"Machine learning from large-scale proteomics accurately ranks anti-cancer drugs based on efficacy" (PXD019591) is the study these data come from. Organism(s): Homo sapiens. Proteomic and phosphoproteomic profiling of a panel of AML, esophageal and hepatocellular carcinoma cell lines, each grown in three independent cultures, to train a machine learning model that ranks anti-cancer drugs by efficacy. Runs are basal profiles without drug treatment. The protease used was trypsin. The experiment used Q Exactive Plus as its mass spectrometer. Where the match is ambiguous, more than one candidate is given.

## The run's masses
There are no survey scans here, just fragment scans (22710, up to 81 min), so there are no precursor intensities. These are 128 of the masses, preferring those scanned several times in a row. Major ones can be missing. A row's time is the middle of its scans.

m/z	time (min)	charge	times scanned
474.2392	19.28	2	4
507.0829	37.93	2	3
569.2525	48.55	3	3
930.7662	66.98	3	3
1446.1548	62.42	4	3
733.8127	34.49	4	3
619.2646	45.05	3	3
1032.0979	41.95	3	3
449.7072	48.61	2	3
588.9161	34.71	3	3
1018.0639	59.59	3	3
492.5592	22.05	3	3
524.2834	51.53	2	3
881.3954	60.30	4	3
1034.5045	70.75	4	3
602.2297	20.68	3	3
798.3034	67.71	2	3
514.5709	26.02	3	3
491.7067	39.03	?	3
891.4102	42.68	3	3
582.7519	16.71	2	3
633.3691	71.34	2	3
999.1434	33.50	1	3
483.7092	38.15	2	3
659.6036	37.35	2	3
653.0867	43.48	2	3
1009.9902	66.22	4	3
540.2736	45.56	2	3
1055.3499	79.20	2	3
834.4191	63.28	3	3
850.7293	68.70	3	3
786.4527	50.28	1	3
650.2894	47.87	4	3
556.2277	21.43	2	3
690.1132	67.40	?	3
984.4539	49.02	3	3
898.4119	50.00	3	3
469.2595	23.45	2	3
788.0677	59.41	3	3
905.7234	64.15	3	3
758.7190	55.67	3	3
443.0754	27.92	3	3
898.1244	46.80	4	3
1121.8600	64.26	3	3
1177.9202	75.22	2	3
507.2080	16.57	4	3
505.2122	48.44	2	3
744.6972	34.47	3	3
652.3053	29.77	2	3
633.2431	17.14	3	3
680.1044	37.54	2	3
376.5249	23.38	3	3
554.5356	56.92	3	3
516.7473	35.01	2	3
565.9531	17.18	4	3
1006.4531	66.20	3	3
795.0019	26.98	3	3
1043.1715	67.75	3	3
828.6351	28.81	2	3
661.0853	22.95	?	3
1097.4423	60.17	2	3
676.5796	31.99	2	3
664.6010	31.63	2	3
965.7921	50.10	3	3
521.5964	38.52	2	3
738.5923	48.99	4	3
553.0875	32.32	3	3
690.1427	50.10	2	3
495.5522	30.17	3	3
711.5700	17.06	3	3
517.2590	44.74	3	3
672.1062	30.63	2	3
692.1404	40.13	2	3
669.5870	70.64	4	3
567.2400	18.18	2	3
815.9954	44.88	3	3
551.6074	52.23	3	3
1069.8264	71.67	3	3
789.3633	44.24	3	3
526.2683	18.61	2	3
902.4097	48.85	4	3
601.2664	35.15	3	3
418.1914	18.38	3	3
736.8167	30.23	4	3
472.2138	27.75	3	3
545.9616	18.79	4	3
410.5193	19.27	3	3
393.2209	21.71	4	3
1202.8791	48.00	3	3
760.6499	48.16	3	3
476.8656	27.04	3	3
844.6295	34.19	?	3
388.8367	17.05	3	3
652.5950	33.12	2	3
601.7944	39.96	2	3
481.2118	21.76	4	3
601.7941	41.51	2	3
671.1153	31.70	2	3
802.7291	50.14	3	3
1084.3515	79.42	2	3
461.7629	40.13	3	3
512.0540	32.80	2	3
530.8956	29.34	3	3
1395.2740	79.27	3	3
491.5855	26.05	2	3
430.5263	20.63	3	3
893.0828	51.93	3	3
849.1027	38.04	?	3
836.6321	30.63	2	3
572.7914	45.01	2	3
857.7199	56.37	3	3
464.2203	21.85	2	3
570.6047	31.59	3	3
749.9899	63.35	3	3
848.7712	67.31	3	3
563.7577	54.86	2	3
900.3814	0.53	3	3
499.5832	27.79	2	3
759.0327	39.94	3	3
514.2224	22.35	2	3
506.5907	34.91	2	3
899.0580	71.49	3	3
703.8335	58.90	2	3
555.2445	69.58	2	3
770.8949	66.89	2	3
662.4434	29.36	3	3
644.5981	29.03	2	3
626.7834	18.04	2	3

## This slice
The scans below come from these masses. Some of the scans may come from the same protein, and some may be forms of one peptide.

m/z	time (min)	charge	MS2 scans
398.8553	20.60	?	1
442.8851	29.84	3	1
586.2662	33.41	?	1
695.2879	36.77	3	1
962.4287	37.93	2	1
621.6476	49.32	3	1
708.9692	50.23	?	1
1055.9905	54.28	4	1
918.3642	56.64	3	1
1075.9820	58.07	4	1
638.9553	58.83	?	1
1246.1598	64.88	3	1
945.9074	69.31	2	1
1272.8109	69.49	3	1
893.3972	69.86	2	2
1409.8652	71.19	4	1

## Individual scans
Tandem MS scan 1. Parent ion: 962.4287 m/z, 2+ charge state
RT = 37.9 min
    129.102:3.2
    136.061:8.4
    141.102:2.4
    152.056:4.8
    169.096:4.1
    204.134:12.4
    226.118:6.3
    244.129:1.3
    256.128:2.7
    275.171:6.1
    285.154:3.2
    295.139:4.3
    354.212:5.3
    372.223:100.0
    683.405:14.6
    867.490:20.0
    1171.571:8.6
Ranking: {"VS(ph)SSSPQSGC(cam)PSPTIPAGK": "40%", "VSSSS(ph)PQSGC(cam)PSPTIPAGK": "30%", "VSS(ph)SSPQSGC(cam)PSPTIPAGK": "10%", "VSSS(ph)SPQSGC(cam)PSPTIPAGK": "5%"}
Positional isomers that this scan does not fully resolve.
Protein: Putative Polycomb group protein ASXL2 (ASXL2, Q76L83)
Assignments (first sequence): 129.102 = y1-H2O, 169.096 = b2-H3PO4, 204.134 = y2, 226.118 = int(PQ), 256.128 = b3-H3PO4, 275.171 = y3, 354.212 = y4-H2O, 372.223 = y4, 683.405 = y7, 867.490 = y9, 1171.571 = y12

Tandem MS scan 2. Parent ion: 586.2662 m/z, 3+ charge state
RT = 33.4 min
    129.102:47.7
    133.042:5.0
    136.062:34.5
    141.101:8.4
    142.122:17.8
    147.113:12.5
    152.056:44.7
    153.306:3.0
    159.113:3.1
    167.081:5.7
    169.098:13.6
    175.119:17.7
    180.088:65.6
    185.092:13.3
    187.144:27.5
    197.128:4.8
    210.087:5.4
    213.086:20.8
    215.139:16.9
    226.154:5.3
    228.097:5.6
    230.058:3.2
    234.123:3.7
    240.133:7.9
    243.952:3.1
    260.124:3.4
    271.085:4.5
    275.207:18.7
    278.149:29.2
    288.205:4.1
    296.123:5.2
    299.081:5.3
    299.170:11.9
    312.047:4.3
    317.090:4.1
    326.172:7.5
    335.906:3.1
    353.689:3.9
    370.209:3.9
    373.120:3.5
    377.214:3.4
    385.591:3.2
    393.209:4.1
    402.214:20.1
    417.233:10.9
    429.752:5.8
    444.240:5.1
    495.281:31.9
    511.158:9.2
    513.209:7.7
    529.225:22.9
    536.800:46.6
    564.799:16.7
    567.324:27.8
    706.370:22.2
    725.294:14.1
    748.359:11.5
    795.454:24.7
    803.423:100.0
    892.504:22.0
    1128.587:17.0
Ranking: {"LTS(ph)SC(cam)PDLPSQTDKK": "50%", "LTSS(ph)C(cam)PDLPSQTDKK": "35%", "LT(ph)SSC(cam)PDLPSQTDKK": "5%"}
Positional isomers that this scan does not fully resolve.
Protein: Syntaxin-17 (STX17, P56962)
Assignments (first sequence): 129.102 = y1-H2O, 133.042 = C(cam) immonium, 147.113 = y1, 187.144 = a2, 197.128 = b2-H2O, 215.139 = b2, 275.207 = y2, 326.172 = int(PDL), 353.689 = y6++, 373.120 = int(C(cam)PD), 393.209 = y7-H2O++, 402.214 = y7++, 529.225 = int(PSQTD), 564.799 = y10++, 706.370 = y6, 803.423 = y7, 1128.587 = y10

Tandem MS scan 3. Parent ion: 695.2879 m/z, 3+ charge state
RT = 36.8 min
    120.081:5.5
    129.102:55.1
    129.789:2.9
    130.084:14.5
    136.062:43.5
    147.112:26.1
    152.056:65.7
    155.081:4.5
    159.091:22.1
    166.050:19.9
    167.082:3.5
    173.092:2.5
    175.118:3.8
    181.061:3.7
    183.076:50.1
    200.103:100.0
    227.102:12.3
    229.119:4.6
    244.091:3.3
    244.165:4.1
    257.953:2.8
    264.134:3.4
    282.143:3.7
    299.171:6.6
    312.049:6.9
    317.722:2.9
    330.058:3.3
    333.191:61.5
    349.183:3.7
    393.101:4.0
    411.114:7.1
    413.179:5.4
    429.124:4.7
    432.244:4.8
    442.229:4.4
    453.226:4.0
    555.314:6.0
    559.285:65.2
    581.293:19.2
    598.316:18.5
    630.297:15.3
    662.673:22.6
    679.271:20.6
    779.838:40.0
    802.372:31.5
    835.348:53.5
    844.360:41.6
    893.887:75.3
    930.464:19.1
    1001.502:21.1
Ranking: {"AQVES(ph)DDEEAKNEPEWK": "99%"}
Protein: WD repeat-containing protein 70 (WDR70, Q9NW82)
Assignments: 129.102 = y1-H2O, 130.084 = y1-NH3, 147.112 = y1, 159.091 = W immonium, 183.076 = b2-NH3, 200.103 = b2, 227.102 = int(EP), 229.119 = int(VE), 244.091 = int(NE), 282.143 = b3-NH3, 299.171 = b3, 333.191 = y2, 413.179 = int(PEW), 559.285 = y4, 630.297 = y10++, 779.838 = y13-H3PO4++, 802.372 = y6, 844.360 = y14-H3PO4++, 893.887 = y15-H3PO4++, 930.464 = y7, 1001.502 = y8

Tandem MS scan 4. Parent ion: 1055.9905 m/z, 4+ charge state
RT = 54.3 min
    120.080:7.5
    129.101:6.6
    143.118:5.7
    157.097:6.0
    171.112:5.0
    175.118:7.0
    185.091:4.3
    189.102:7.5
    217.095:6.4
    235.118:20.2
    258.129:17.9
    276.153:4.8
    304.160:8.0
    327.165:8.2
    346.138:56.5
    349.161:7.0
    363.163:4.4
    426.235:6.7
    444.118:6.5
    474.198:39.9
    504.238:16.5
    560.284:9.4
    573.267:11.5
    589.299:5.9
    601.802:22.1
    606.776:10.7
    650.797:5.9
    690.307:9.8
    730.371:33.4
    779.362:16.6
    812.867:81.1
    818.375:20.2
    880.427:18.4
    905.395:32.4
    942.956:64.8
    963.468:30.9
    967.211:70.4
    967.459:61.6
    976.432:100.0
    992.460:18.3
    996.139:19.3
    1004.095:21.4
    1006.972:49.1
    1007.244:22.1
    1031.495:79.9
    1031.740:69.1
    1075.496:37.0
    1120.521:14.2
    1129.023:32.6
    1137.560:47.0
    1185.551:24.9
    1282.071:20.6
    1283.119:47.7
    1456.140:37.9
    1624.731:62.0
Ranking: {"AVS(ph)PPHLDGPPSPRS(ph)PVIGSEVFLPNSNHVASGAGEAEER": "35%", "AVSPPHLDGPPS(ph)PRS(ph)PVIGSEVFLPNSNHVASGAGEAEER": "35%", "AVS(ph)PPHLDGPPS(ph)PRSPVIGSEVFLPNSNHVASGAGEAEER": "15%"}
Positional isomers that this scan does not fully resolve.
Protein: Protein PML (PML, P29590)
Assignments (first sequence): 120.080 = F immonium, 143.118 = a2, 157.097 = int(PS-CO), 171.112 = b2, 175.118 = y1, 185.091 = int(PS), 235.118 = int(PH), 304.160 = y2, 504.238 = y4, 560.284 = int(PPHLD), 606.776 = y12++, 690.307 = y6, 779.362 = b15-H3PO4++, 812.867 = y16++, 818.375 = y8, 905.395 = y9, 942.956 = y18++, 976.432 = y10, 996.139 = y28+++, 1031.495 = prec-H3PO4++++, 1031.740 = prec-H3PO4++++ 13C, 1075.496 = y11, 1120.521 = y22-NH3++, 1129.023 = y22++, 1137.560 = b12-H3PO4, 1185.551 = y23++, 1624.731 = y16

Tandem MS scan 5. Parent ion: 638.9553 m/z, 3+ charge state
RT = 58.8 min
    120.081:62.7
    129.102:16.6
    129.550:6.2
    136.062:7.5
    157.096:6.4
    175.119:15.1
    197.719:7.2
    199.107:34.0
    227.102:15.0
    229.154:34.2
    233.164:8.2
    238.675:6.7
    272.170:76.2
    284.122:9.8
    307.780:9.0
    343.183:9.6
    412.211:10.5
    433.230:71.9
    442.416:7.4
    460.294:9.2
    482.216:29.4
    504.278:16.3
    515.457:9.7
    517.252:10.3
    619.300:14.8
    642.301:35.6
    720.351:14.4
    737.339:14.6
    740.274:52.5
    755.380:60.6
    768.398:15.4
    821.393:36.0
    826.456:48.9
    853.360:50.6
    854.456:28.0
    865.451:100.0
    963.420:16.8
Ranking: {"RWS(ph)TELVPEGLQS(ph)PR": "80%", "RWST(ph)ELVPEGLQS(ph)PR": "20%"}
Positional isomers that this scan does not fully resolve.
Protein: Unconventional myosin-IXa (MYO9A, B2RTY4)
Assignments (first sequence): 175.119 = y1, 199.107 = int(PE-CO), 227.102 = int(PE), 272.170 = y2, 284.122 = y4++, 343.183 = b2, 412.211 = b3-H3PO4, 433.230 = y8-H3PO4++, 482.216 = y8++, 642.301 = b5-H3PO4, 737.339 = y6, 740.274 = b5, 755.380 = b6-H3PO4, 768.398 = y7-H3PO4, 853.360 = b6, 854.456 = b7-H3PO4, 865.451 = y8-H3PO4, 963.420 = y8

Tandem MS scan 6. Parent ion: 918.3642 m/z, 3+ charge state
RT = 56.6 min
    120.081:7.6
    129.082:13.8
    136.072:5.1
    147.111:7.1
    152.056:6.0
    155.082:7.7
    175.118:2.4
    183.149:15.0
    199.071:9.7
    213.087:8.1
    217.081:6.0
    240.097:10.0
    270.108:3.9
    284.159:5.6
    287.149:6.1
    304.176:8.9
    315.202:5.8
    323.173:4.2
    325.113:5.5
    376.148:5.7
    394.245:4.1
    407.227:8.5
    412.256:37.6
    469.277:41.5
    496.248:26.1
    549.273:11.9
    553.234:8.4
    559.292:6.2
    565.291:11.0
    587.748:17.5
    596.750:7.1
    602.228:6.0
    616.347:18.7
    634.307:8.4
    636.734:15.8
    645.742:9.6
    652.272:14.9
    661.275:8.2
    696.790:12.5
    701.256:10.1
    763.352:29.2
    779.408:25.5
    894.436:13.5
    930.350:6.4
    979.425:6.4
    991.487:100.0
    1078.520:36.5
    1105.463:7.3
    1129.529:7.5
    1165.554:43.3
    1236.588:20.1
Ranking: {"FRFNS(ph)ESES(ph)GSEASSPDYFGPPAK": "70%", "FRFNS(ph)ES(ph)ESGSEASSPDYFGPPAK": "15%", "FRFNS(ph)ESESGS(ph)EASSPDYFGPPAK": "10%"}
Positional isomers that this scan does not fully resolve.
Protein: HIRA-interacting protein 3 (HIRIP3, Q9BW71)
Assignments (first sequence): 120.081 = F immonium, 147.111 = y1, 155.082 = int(GP), 199.071 = int(ES-H2O), 213.087 = int(PD), 217.081 = int(ES), 287.149 = b2-NH3, 304.176 = b2, 315.202 = y3, 323.173 = int(GPPA), 376.148 = int(PDY), 394.245 = y4-H2O, 412.256 = y4, 469.277 = y5, 496.248 = y9++, 565.291 = b4, 602.228 = b10-H3PO4++, 616.347 = y6, 634.307 = b5-H3PO4, 645.742 = b11-H3PO4++, 763.352 = b6-H3PO4, 779.408 = y7, 894.436 = y8, 930.350 = b7-H2O, 979.425 = b8-H3PO4, 991.487 = y9, 1078.520 = y10, 1165.554 = y11, 1236.588 = y12

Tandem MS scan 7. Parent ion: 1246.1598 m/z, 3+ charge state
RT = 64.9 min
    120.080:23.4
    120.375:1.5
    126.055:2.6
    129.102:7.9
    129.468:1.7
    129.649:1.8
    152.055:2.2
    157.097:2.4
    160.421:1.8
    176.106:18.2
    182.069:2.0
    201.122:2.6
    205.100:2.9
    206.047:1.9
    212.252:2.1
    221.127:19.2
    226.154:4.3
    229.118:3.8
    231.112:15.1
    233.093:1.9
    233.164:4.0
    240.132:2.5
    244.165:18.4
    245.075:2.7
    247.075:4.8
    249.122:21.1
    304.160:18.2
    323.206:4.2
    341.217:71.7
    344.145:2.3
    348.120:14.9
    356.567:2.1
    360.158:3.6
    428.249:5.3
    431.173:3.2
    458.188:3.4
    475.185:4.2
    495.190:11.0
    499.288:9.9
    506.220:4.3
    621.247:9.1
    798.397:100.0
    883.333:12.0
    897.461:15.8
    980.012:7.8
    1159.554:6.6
Ranking: {"FTMDLDS(ph)DEDFSDFDEKTDDEDFVPSDASPPK": "30%", "FTMDLDSDEDFS(ph)DFDEKTDDEDFVPSDASPPK": "30%", "FTMDLDSDEDFSDFDEKT(ph)DDEDFVPSDASPPK": "25%"}
Positional isomers that this scan does not fully resolve.
Protein: DNA topoisomerase 2-alpha (TOP2A, P11388)
Assignments (first sequence): 120.080 = F immonium, 129.102 = y1-H2O, 201.122 = int(DL-CO), 205.100 = int(TM-CO), 221.127 = a2, 226.154 = y2-H2O, 229.118 = int(DL), 231.112 = b2-H2O, 233.093 = int(TM), 244.165 = y2, 245.075 = int(DE), 247.075 = int(MD), 249.122 = b2, 323.206 = y3-H2O, 341.217 = y3, 344.145 = int(DLD), 348.120 = int(TMD), 360.158 = int(MDL), 428.249 = y4, 458.188 = int(PSDAS), 475.185 = int(MDLD), 495.190 = b4, 499.288 = y5, 798.397 = y8, 897.461 = y9, 1159.554 = y11

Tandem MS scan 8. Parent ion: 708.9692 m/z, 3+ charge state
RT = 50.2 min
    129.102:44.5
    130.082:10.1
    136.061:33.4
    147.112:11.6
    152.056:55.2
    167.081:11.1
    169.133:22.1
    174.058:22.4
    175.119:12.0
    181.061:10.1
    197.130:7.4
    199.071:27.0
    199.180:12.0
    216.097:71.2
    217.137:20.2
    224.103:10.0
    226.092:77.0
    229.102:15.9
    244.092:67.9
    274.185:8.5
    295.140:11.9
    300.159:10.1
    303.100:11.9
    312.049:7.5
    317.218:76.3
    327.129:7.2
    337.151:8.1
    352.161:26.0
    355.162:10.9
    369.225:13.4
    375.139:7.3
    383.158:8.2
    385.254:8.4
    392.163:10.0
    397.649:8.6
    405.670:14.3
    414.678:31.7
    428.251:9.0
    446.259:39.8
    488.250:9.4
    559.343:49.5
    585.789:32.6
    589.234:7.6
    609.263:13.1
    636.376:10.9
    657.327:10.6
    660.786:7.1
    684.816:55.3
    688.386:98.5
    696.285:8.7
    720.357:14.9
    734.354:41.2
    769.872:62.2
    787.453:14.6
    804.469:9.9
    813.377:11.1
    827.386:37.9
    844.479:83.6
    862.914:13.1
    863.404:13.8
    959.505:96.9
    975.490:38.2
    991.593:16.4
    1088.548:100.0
Ranking: {"NENTEGS(ph)PQEDGVELEGLK": "95%"}
Protein: DNA topoisomerase 2-alpha (TOP2A, P11388)
Assignments: 129.102 = y1-H2O, 147.112 = y1, 216.097 = a2, 244.092 = b2, 317.218 = y3, 337.151 = int(PQE-H2O), 355.162 = int(PQE), 428.251 = y4-H2O, 446.259 = y4, 559.343 = y5, 657.327 = y12++, 688.386 = y6, 720.357 = y14-H3PO4++, 787.453 = y7, 844.479 = y8, 959.505 = y9, 1088.548 = y10

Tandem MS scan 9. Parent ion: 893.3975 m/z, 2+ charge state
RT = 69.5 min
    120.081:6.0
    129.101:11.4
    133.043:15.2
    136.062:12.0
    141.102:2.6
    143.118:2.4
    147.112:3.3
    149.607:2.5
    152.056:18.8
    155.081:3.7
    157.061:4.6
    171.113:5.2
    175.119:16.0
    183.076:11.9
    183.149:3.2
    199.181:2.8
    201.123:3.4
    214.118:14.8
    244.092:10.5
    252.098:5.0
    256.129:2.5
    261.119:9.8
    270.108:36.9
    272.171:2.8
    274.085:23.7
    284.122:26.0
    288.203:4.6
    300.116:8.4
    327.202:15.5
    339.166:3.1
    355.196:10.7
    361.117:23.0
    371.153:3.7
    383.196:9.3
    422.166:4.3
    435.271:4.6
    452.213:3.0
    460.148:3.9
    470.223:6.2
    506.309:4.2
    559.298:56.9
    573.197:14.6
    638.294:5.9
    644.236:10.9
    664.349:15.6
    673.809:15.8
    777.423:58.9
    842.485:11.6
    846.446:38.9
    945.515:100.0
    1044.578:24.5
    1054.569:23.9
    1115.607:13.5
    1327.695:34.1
Ranking: {"(ac)-AC(cam)SPDAVVS(ph)PSSAFLR": "99%"}
Protein: Isoform 2 of Phosphorylase b kinase regulatory subunit beta (PHKB, Q93100-2)
Assignments: 120.081 = F immonium, 133.043 = C(cam) immonium, 143.118 = int(AV-CO), 171.113 = int(AV), 175.119 = y1, 274.085 = b2, 284.122 = int(PDA), 288.203 = y2, 361.117 = b3, 371.153 = int(SPDA), 383.196 = int(PDAV), 435.271 = y3, 460.148 = int(C(cam)SPD), 506.309 = y4, 573.197 = b5, 644.236 = b6, 664.349 = y13-H3PO4++, 777.423 = y7, 846.446 = y8-H3PO4, 945.515 = y9-H3PO4, 1044.578 = y10-H3PO4, 1327.695 = y13-H3PO4

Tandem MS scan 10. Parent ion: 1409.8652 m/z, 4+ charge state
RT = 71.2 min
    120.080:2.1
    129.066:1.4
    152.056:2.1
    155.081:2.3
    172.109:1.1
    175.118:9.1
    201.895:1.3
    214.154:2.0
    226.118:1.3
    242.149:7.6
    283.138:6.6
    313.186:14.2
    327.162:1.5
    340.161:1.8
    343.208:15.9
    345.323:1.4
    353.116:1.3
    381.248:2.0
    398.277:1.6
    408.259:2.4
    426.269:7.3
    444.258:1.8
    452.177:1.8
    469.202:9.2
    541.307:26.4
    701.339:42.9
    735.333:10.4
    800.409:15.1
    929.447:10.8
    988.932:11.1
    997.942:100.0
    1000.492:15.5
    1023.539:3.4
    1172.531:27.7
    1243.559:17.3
Ranking: no confident match

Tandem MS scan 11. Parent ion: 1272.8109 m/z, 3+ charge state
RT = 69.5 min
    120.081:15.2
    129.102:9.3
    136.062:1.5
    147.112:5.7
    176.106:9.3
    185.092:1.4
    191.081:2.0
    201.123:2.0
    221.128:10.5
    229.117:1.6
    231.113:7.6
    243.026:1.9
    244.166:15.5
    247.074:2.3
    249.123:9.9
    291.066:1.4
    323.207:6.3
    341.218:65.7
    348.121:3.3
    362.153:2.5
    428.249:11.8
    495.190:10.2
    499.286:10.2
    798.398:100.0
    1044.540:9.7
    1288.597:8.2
Ranking: {"FTMDLDS(ph)DEDFS(ph)DFDEKTDDEDFVPSDASPPK": "35%", "FTMDLDS(ph)DEDFSDFDEKT(ph)DDEDFVPSDASPPK": "25%", "FTMDLDSDEDFS(ph)DFDEKT(ph)DDEDFVPSDASPPK": "20%"}
Positional isomers that this scan does not fully resolve.
Protein: DNA topoisomerase 2-alpha (TOP2A, P11388)
Assignments (first sequence): 120.081 = F immonium, 129.102 = y1-H2O, 147.112 = y1, 185.092 = int(PS), 201.123 = int(DL-CO), 221.128 = a2, 229.117 = int(DL), 231.113 = b2-H2O, 244.166 = y2, 247.074 = int(MD), 249.123 = b2, 323.207 = y3-H2O, 341.218 = y3, 348.121 = int(TMD), 362.153 = b3-H2O, 428.249 = y4, 495.190 = b4, 499.286 = y5, 798.398 = y8, 1044.540 = y10, 1288.597 = y12

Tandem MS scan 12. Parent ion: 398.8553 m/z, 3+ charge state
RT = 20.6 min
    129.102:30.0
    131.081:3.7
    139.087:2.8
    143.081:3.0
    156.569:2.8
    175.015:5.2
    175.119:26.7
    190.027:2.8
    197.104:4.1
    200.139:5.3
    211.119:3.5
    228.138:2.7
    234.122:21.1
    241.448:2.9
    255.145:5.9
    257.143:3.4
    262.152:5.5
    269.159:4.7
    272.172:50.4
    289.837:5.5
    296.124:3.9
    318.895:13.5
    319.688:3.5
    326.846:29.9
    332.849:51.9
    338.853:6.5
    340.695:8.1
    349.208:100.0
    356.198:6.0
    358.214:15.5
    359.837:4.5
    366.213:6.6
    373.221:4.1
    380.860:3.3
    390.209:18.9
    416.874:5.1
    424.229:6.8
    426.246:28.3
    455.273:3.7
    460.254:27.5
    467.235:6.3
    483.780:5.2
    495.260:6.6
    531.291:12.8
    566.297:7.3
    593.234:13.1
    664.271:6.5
Ranking: {"KAS(ph)PEAASTPR": "99%"}
Protein: Protein PML (PML, P29590)
Assignments: 175.119 = y1, 200.139 = b2, 255.145 = y2-NH3, 257.143 = y5-H2O++, 269.159 = b3-H3PO4, 272.172 = y2, 356.198 = y3-NH3, 366.213 = b4-H3PO4, 373.221 = y3, 460.254 = y4, 495.260 = b5-H3PO4, 531.291 = y5, 566.297 = b6-H3PO4, 593.234 = b5, 664.271 = b6

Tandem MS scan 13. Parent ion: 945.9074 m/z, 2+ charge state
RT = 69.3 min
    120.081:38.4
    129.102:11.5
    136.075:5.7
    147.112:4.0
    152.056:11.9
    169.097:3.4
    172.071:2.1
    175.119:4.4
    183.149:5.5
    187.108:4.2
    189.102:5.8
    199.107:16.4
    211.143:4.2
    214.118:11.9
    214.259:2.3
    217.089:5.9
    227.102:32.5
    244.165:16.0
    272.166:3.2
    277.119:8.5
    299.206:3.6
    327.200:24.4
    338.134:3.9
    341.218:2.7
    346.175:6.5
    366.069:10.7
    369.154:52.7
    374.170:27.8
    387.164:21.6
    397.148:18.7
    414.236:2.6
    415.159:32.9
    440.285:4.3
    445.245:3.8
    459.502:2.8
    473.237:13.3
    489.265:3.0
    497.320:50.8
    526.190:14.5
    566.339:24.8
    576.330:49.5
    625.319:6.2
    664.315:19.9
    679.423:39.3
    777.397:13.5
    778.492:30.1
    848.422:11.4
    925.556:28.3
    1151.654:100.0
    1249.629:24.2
Ranking: {"(pyro)-QSS(ph)FEPEFVIS(ph)PRPK": "55%", "(pyro)-QS(ph)SFEPEFVIS(ph)PRPK": "45%"}
Positional isomers that this scan does not fully resolve.
Protein: RecQ-mediated genome instability protein 1 (RMI1, Q9H9A7)
Assignments (first sequence): 120.081 = F immonium, 129.102 = y1-H2O, 147.112 = y1, 199.107 = int(EP-CO), 227.102 = int(EP), 244.165 = y2, 277.119 = int(FE), 366.069 = b3, 374.170 = int(FEP), 415.159 = b4-H3PO4, 473.237 = int(PEFV), 497.320 = y4, 566.339 = y5-H3PO4, 576.330 = y10-H3PO4++, 625.319 = y10++, 664.315 = y5, 679.423 = y6-H3PO4, 777.397 = y6, 778.492 = y7-H3PO4, 925.556 = y8-H3PO4, 1151.654 = y10-H3PO4, 1249.629 = y10

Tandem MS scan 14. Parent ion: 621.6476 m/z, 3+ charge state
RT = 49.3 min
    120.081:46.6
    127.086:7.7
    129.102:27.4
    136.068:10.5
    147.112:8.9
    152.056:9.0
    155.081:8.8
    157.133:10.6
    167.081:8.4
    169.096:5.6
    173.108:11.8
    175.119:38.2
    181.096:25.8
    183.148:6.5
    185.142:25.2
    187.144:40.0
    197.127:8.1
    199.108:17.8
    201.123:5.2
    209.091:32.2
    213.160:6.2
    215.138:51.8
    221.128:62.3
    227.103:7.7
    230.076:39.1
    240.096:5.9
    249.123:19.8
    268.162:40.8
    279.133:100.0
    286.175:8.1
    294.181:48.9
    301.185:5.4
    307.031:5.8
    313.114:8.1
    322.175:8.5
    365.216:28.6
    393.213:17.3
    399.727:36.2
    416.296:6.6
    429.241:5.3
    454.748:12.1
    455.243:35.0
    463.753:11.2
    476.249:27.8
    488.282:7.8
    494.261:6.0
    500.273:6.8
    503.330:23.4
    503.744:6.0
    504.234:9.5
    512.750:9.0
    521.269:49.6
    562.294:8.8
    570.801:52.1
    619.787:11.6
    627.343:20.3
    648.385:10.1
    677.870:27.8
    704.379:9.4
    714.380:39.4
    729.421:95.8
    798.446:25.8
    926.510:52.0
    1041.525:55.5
Ranking: {"EPLATLVDQS(ph)PESLKR": "99%"}
Protein: Putative Polycomb group protein ASXL2 (ASXL2, Q76L83)
Assignments: 175.119 = y1, 187.144 = int(TL-CO), 197.127 = int(TL-H2O), 199.108 = a2, 201.123 = int(SL), 209.091 = b2-H2O, 213.160 = int(LV), 215.138 = int(TL), 227.103 = b2, 286.175 = int(LAT), 322.175 = b3-H2O, 365.216 = y6++, 393.213 = b4-H2O, 399.727 = y7-H3PO4++, 416.296 = y3, 463.753 = y8-H3PO4++, 494.261 = b5-H2O, 503.330 = y4, 503.744 = y8-H2O++, 504.234 = y8-NH3++, 512.750 = y8++, 521.269 = y9-H3PO4++, 570.801 = y10-H3PO4++, 619.787 = y10++, 627.343 = y11-H3PO4++, 677.870 = y12-H3PO4++, 729.421 = y6, 798.446 = y7-H3PO4, 926.510 = y8-H3PO4, 1041.525 = y9-H3PO4

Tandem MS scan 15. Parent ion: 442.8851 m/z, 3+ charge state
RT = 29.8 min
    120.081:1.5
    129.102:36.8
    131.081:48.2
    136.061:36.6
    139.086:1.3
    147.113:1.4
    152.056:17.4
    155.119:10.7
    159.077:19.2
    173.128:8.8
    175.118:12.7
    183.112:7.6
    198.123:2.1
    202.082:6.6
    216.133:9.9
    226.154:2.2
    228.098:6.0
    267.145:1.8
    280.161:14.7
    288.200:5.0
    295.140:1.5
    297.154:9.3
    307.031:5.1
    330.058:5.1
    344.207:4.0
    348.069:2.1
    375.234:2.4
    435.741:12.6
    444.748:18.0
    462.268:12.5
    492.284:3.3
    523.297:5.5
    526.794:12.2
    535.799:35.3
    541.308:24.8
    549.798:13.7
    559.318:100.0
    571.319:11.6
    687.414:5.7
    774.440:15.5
Ranking: {"SAS(ph)LNSKPSSLR": "80%", "SASLNS(ph)KPSSLR": "15%"}
Positional isomers that this scan does not fully resolve.
Protein: Inositol 1,4,5-triphosphate receptor associated 2 (IRAG2, Q12912)
Assignments (first sequence): 131.081 = a2, 159.077 = b2, 175.118 = y1, 198.123 = int(SK-H2O), 202.082 = int(NS), 216.133 = int(SK), 226.154 = int(KP), 228.098 = b3-H3PO4, 280.161 = y5++, 288.200 = y2, 344.207 = y6++, 375.234 = y3, 435.741 = y8-H2O++, 444.748 = y8++, 462.268 = y4, 492.284 = y9-H2O++, 535.799 = y10-H3PO4++, 541.308 = y5-H2O, 559.318 = y5, 571.319 = y11-H3PO4++, 687.414 = y6, 774.440 = y7

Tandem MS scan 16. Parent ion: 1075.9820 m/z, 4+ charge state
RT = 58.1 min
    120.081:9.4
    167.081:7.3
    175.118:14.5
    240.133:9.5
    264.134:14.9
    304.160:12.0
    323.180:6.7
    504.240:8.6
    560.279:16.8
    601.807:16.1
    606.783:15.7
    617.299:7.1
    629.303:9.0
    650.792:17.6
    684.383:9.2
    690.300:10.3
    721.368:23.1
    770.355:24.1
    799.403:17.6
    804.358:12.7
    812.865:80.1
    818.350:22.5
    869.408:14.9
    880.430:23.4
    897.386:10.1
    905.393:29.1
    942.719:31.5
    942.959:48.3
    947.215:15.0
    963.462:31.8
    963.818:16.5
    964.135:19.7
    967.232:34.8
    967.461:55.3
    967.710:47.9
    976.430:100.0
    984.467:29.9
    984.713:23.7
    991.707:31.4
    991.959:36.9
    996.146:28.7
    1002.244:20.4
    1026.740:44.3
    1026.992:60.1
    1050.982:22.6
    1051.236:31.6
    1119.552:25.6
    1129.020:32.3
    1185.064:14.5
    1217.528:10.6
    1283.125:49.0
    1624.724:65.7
Ranking: {"AVS(ph)PPHLDGPPS(ph)PRS(ph)PVIGSEVFLPNSNHVASGAGEAEER": "80%"}
Protein: Protein PML (PML, P29590), if the peptide is right
Assignments: 120.081 = F immonium, 175.118 = y1, 240.133 = b3-H3PO4, 304.160 = y2, 504.240 = y4, 560.279 = int(PPHLD), 606.783 = y12++, 617.299 = int(PPHLDG), 684.383 = b7-H3PO4, 690.300 = y6, 799.403 = b8-H3PO4, 804.358 = y16-NH3++, 812.865 = y16++, 818.350 = y8, 869.408 = y17++, 897.386 = b8, 905.393 = y9, 942.959 = y18++, 976.430 = y10, 991.707 = y37++++, 991.959 = y37++++ 13C, 996.146 = y28+++, 1129.020 = y22++, 1217.528 = b12-H3PO4, 1624.724 = y16

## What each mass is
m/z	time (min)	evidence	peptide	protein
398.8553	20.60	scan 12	KAS(ph)PEAASTPR	PML
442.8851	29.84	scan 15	SAS(ph)LNSKPSSLR (site uncertain)	IRAG2
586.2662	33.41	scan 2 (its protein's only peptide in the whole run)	LTS(ph)SC(cam)PDLPSQTDKK (site uncertain)	STX17 (rests on one peptide)
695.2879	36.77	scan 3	AQVES(ph)DDEEAKNEPEWK	WDR70
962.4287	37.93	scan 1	VS(ph)SSSPQSGC(cam)PSPTIPAGK (site uncertain)	ASXL2
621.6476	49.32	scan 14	EPLATLVDQS(ph)PESLKR	ASXL2
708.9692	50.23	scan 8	NENTEGS(ph)PQEDGVELEGLK	TOP2A
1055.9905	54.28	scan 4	AVS(ph)PPHLDGPPSPRS(ph)PVIGSEVFLPNSNHVASGAGEAEER (site uncertain)	PML
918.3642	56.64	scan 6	FRFNS(ph)ESES(ph)GSEASSPDYFGPPAK (site uncertain)	HIRIP3
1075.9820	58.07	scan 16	AVS(ph)PPHLDGPPS(ph)PRS(ph)PVIGSEVFLPNSNHVASGAGEAEER (uncertain)	PML, if the peptide is right
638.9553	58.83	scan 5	RWS(ph)TELVPEGLQS(ph)PR (site uncertain)	MYO9A
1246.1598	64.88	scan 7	FTMDLDS(ph)DEDFSDFDEKTDDEDFVPSDASPPK (site uncertain)	TOP2A
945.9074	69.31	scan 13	(pyro)-QSS(ph)FEPEFVIS(ph)PRPK (site uncertain)	RMI1
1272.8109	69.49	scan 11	FTMDLDS(ph)DEDFS(ph)DFDEKTDDEDFVPSDASPPK (site uncertain)	TOP2A
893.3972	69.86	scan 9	(ac)-AC(cam)SPDAVVS(ph)PSSAFLR	PHKB
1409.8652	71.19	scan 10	unassigned	-

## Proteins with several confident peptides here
- Scans 1 and 14: 2 peptides of Putative Polycomb group protein ASXL2 (ASXL2, Q76L83). These scans cover residues 135-153 and 553-568 of its 1435 residues.
- Scans 4 and 12: 2 peptides of Protein PML (PML, P29590). These scans cover residues 401-411 and 516-555 of its 882 residues. Scan 16 may belong here too.
- Scans 7, 8 and 11: 2 peptides of DNA topoisomerase 2-alpha (TOP2A, P11388). These scans cover residues 1241-1259 and 1326-1357 of its 1531 residues.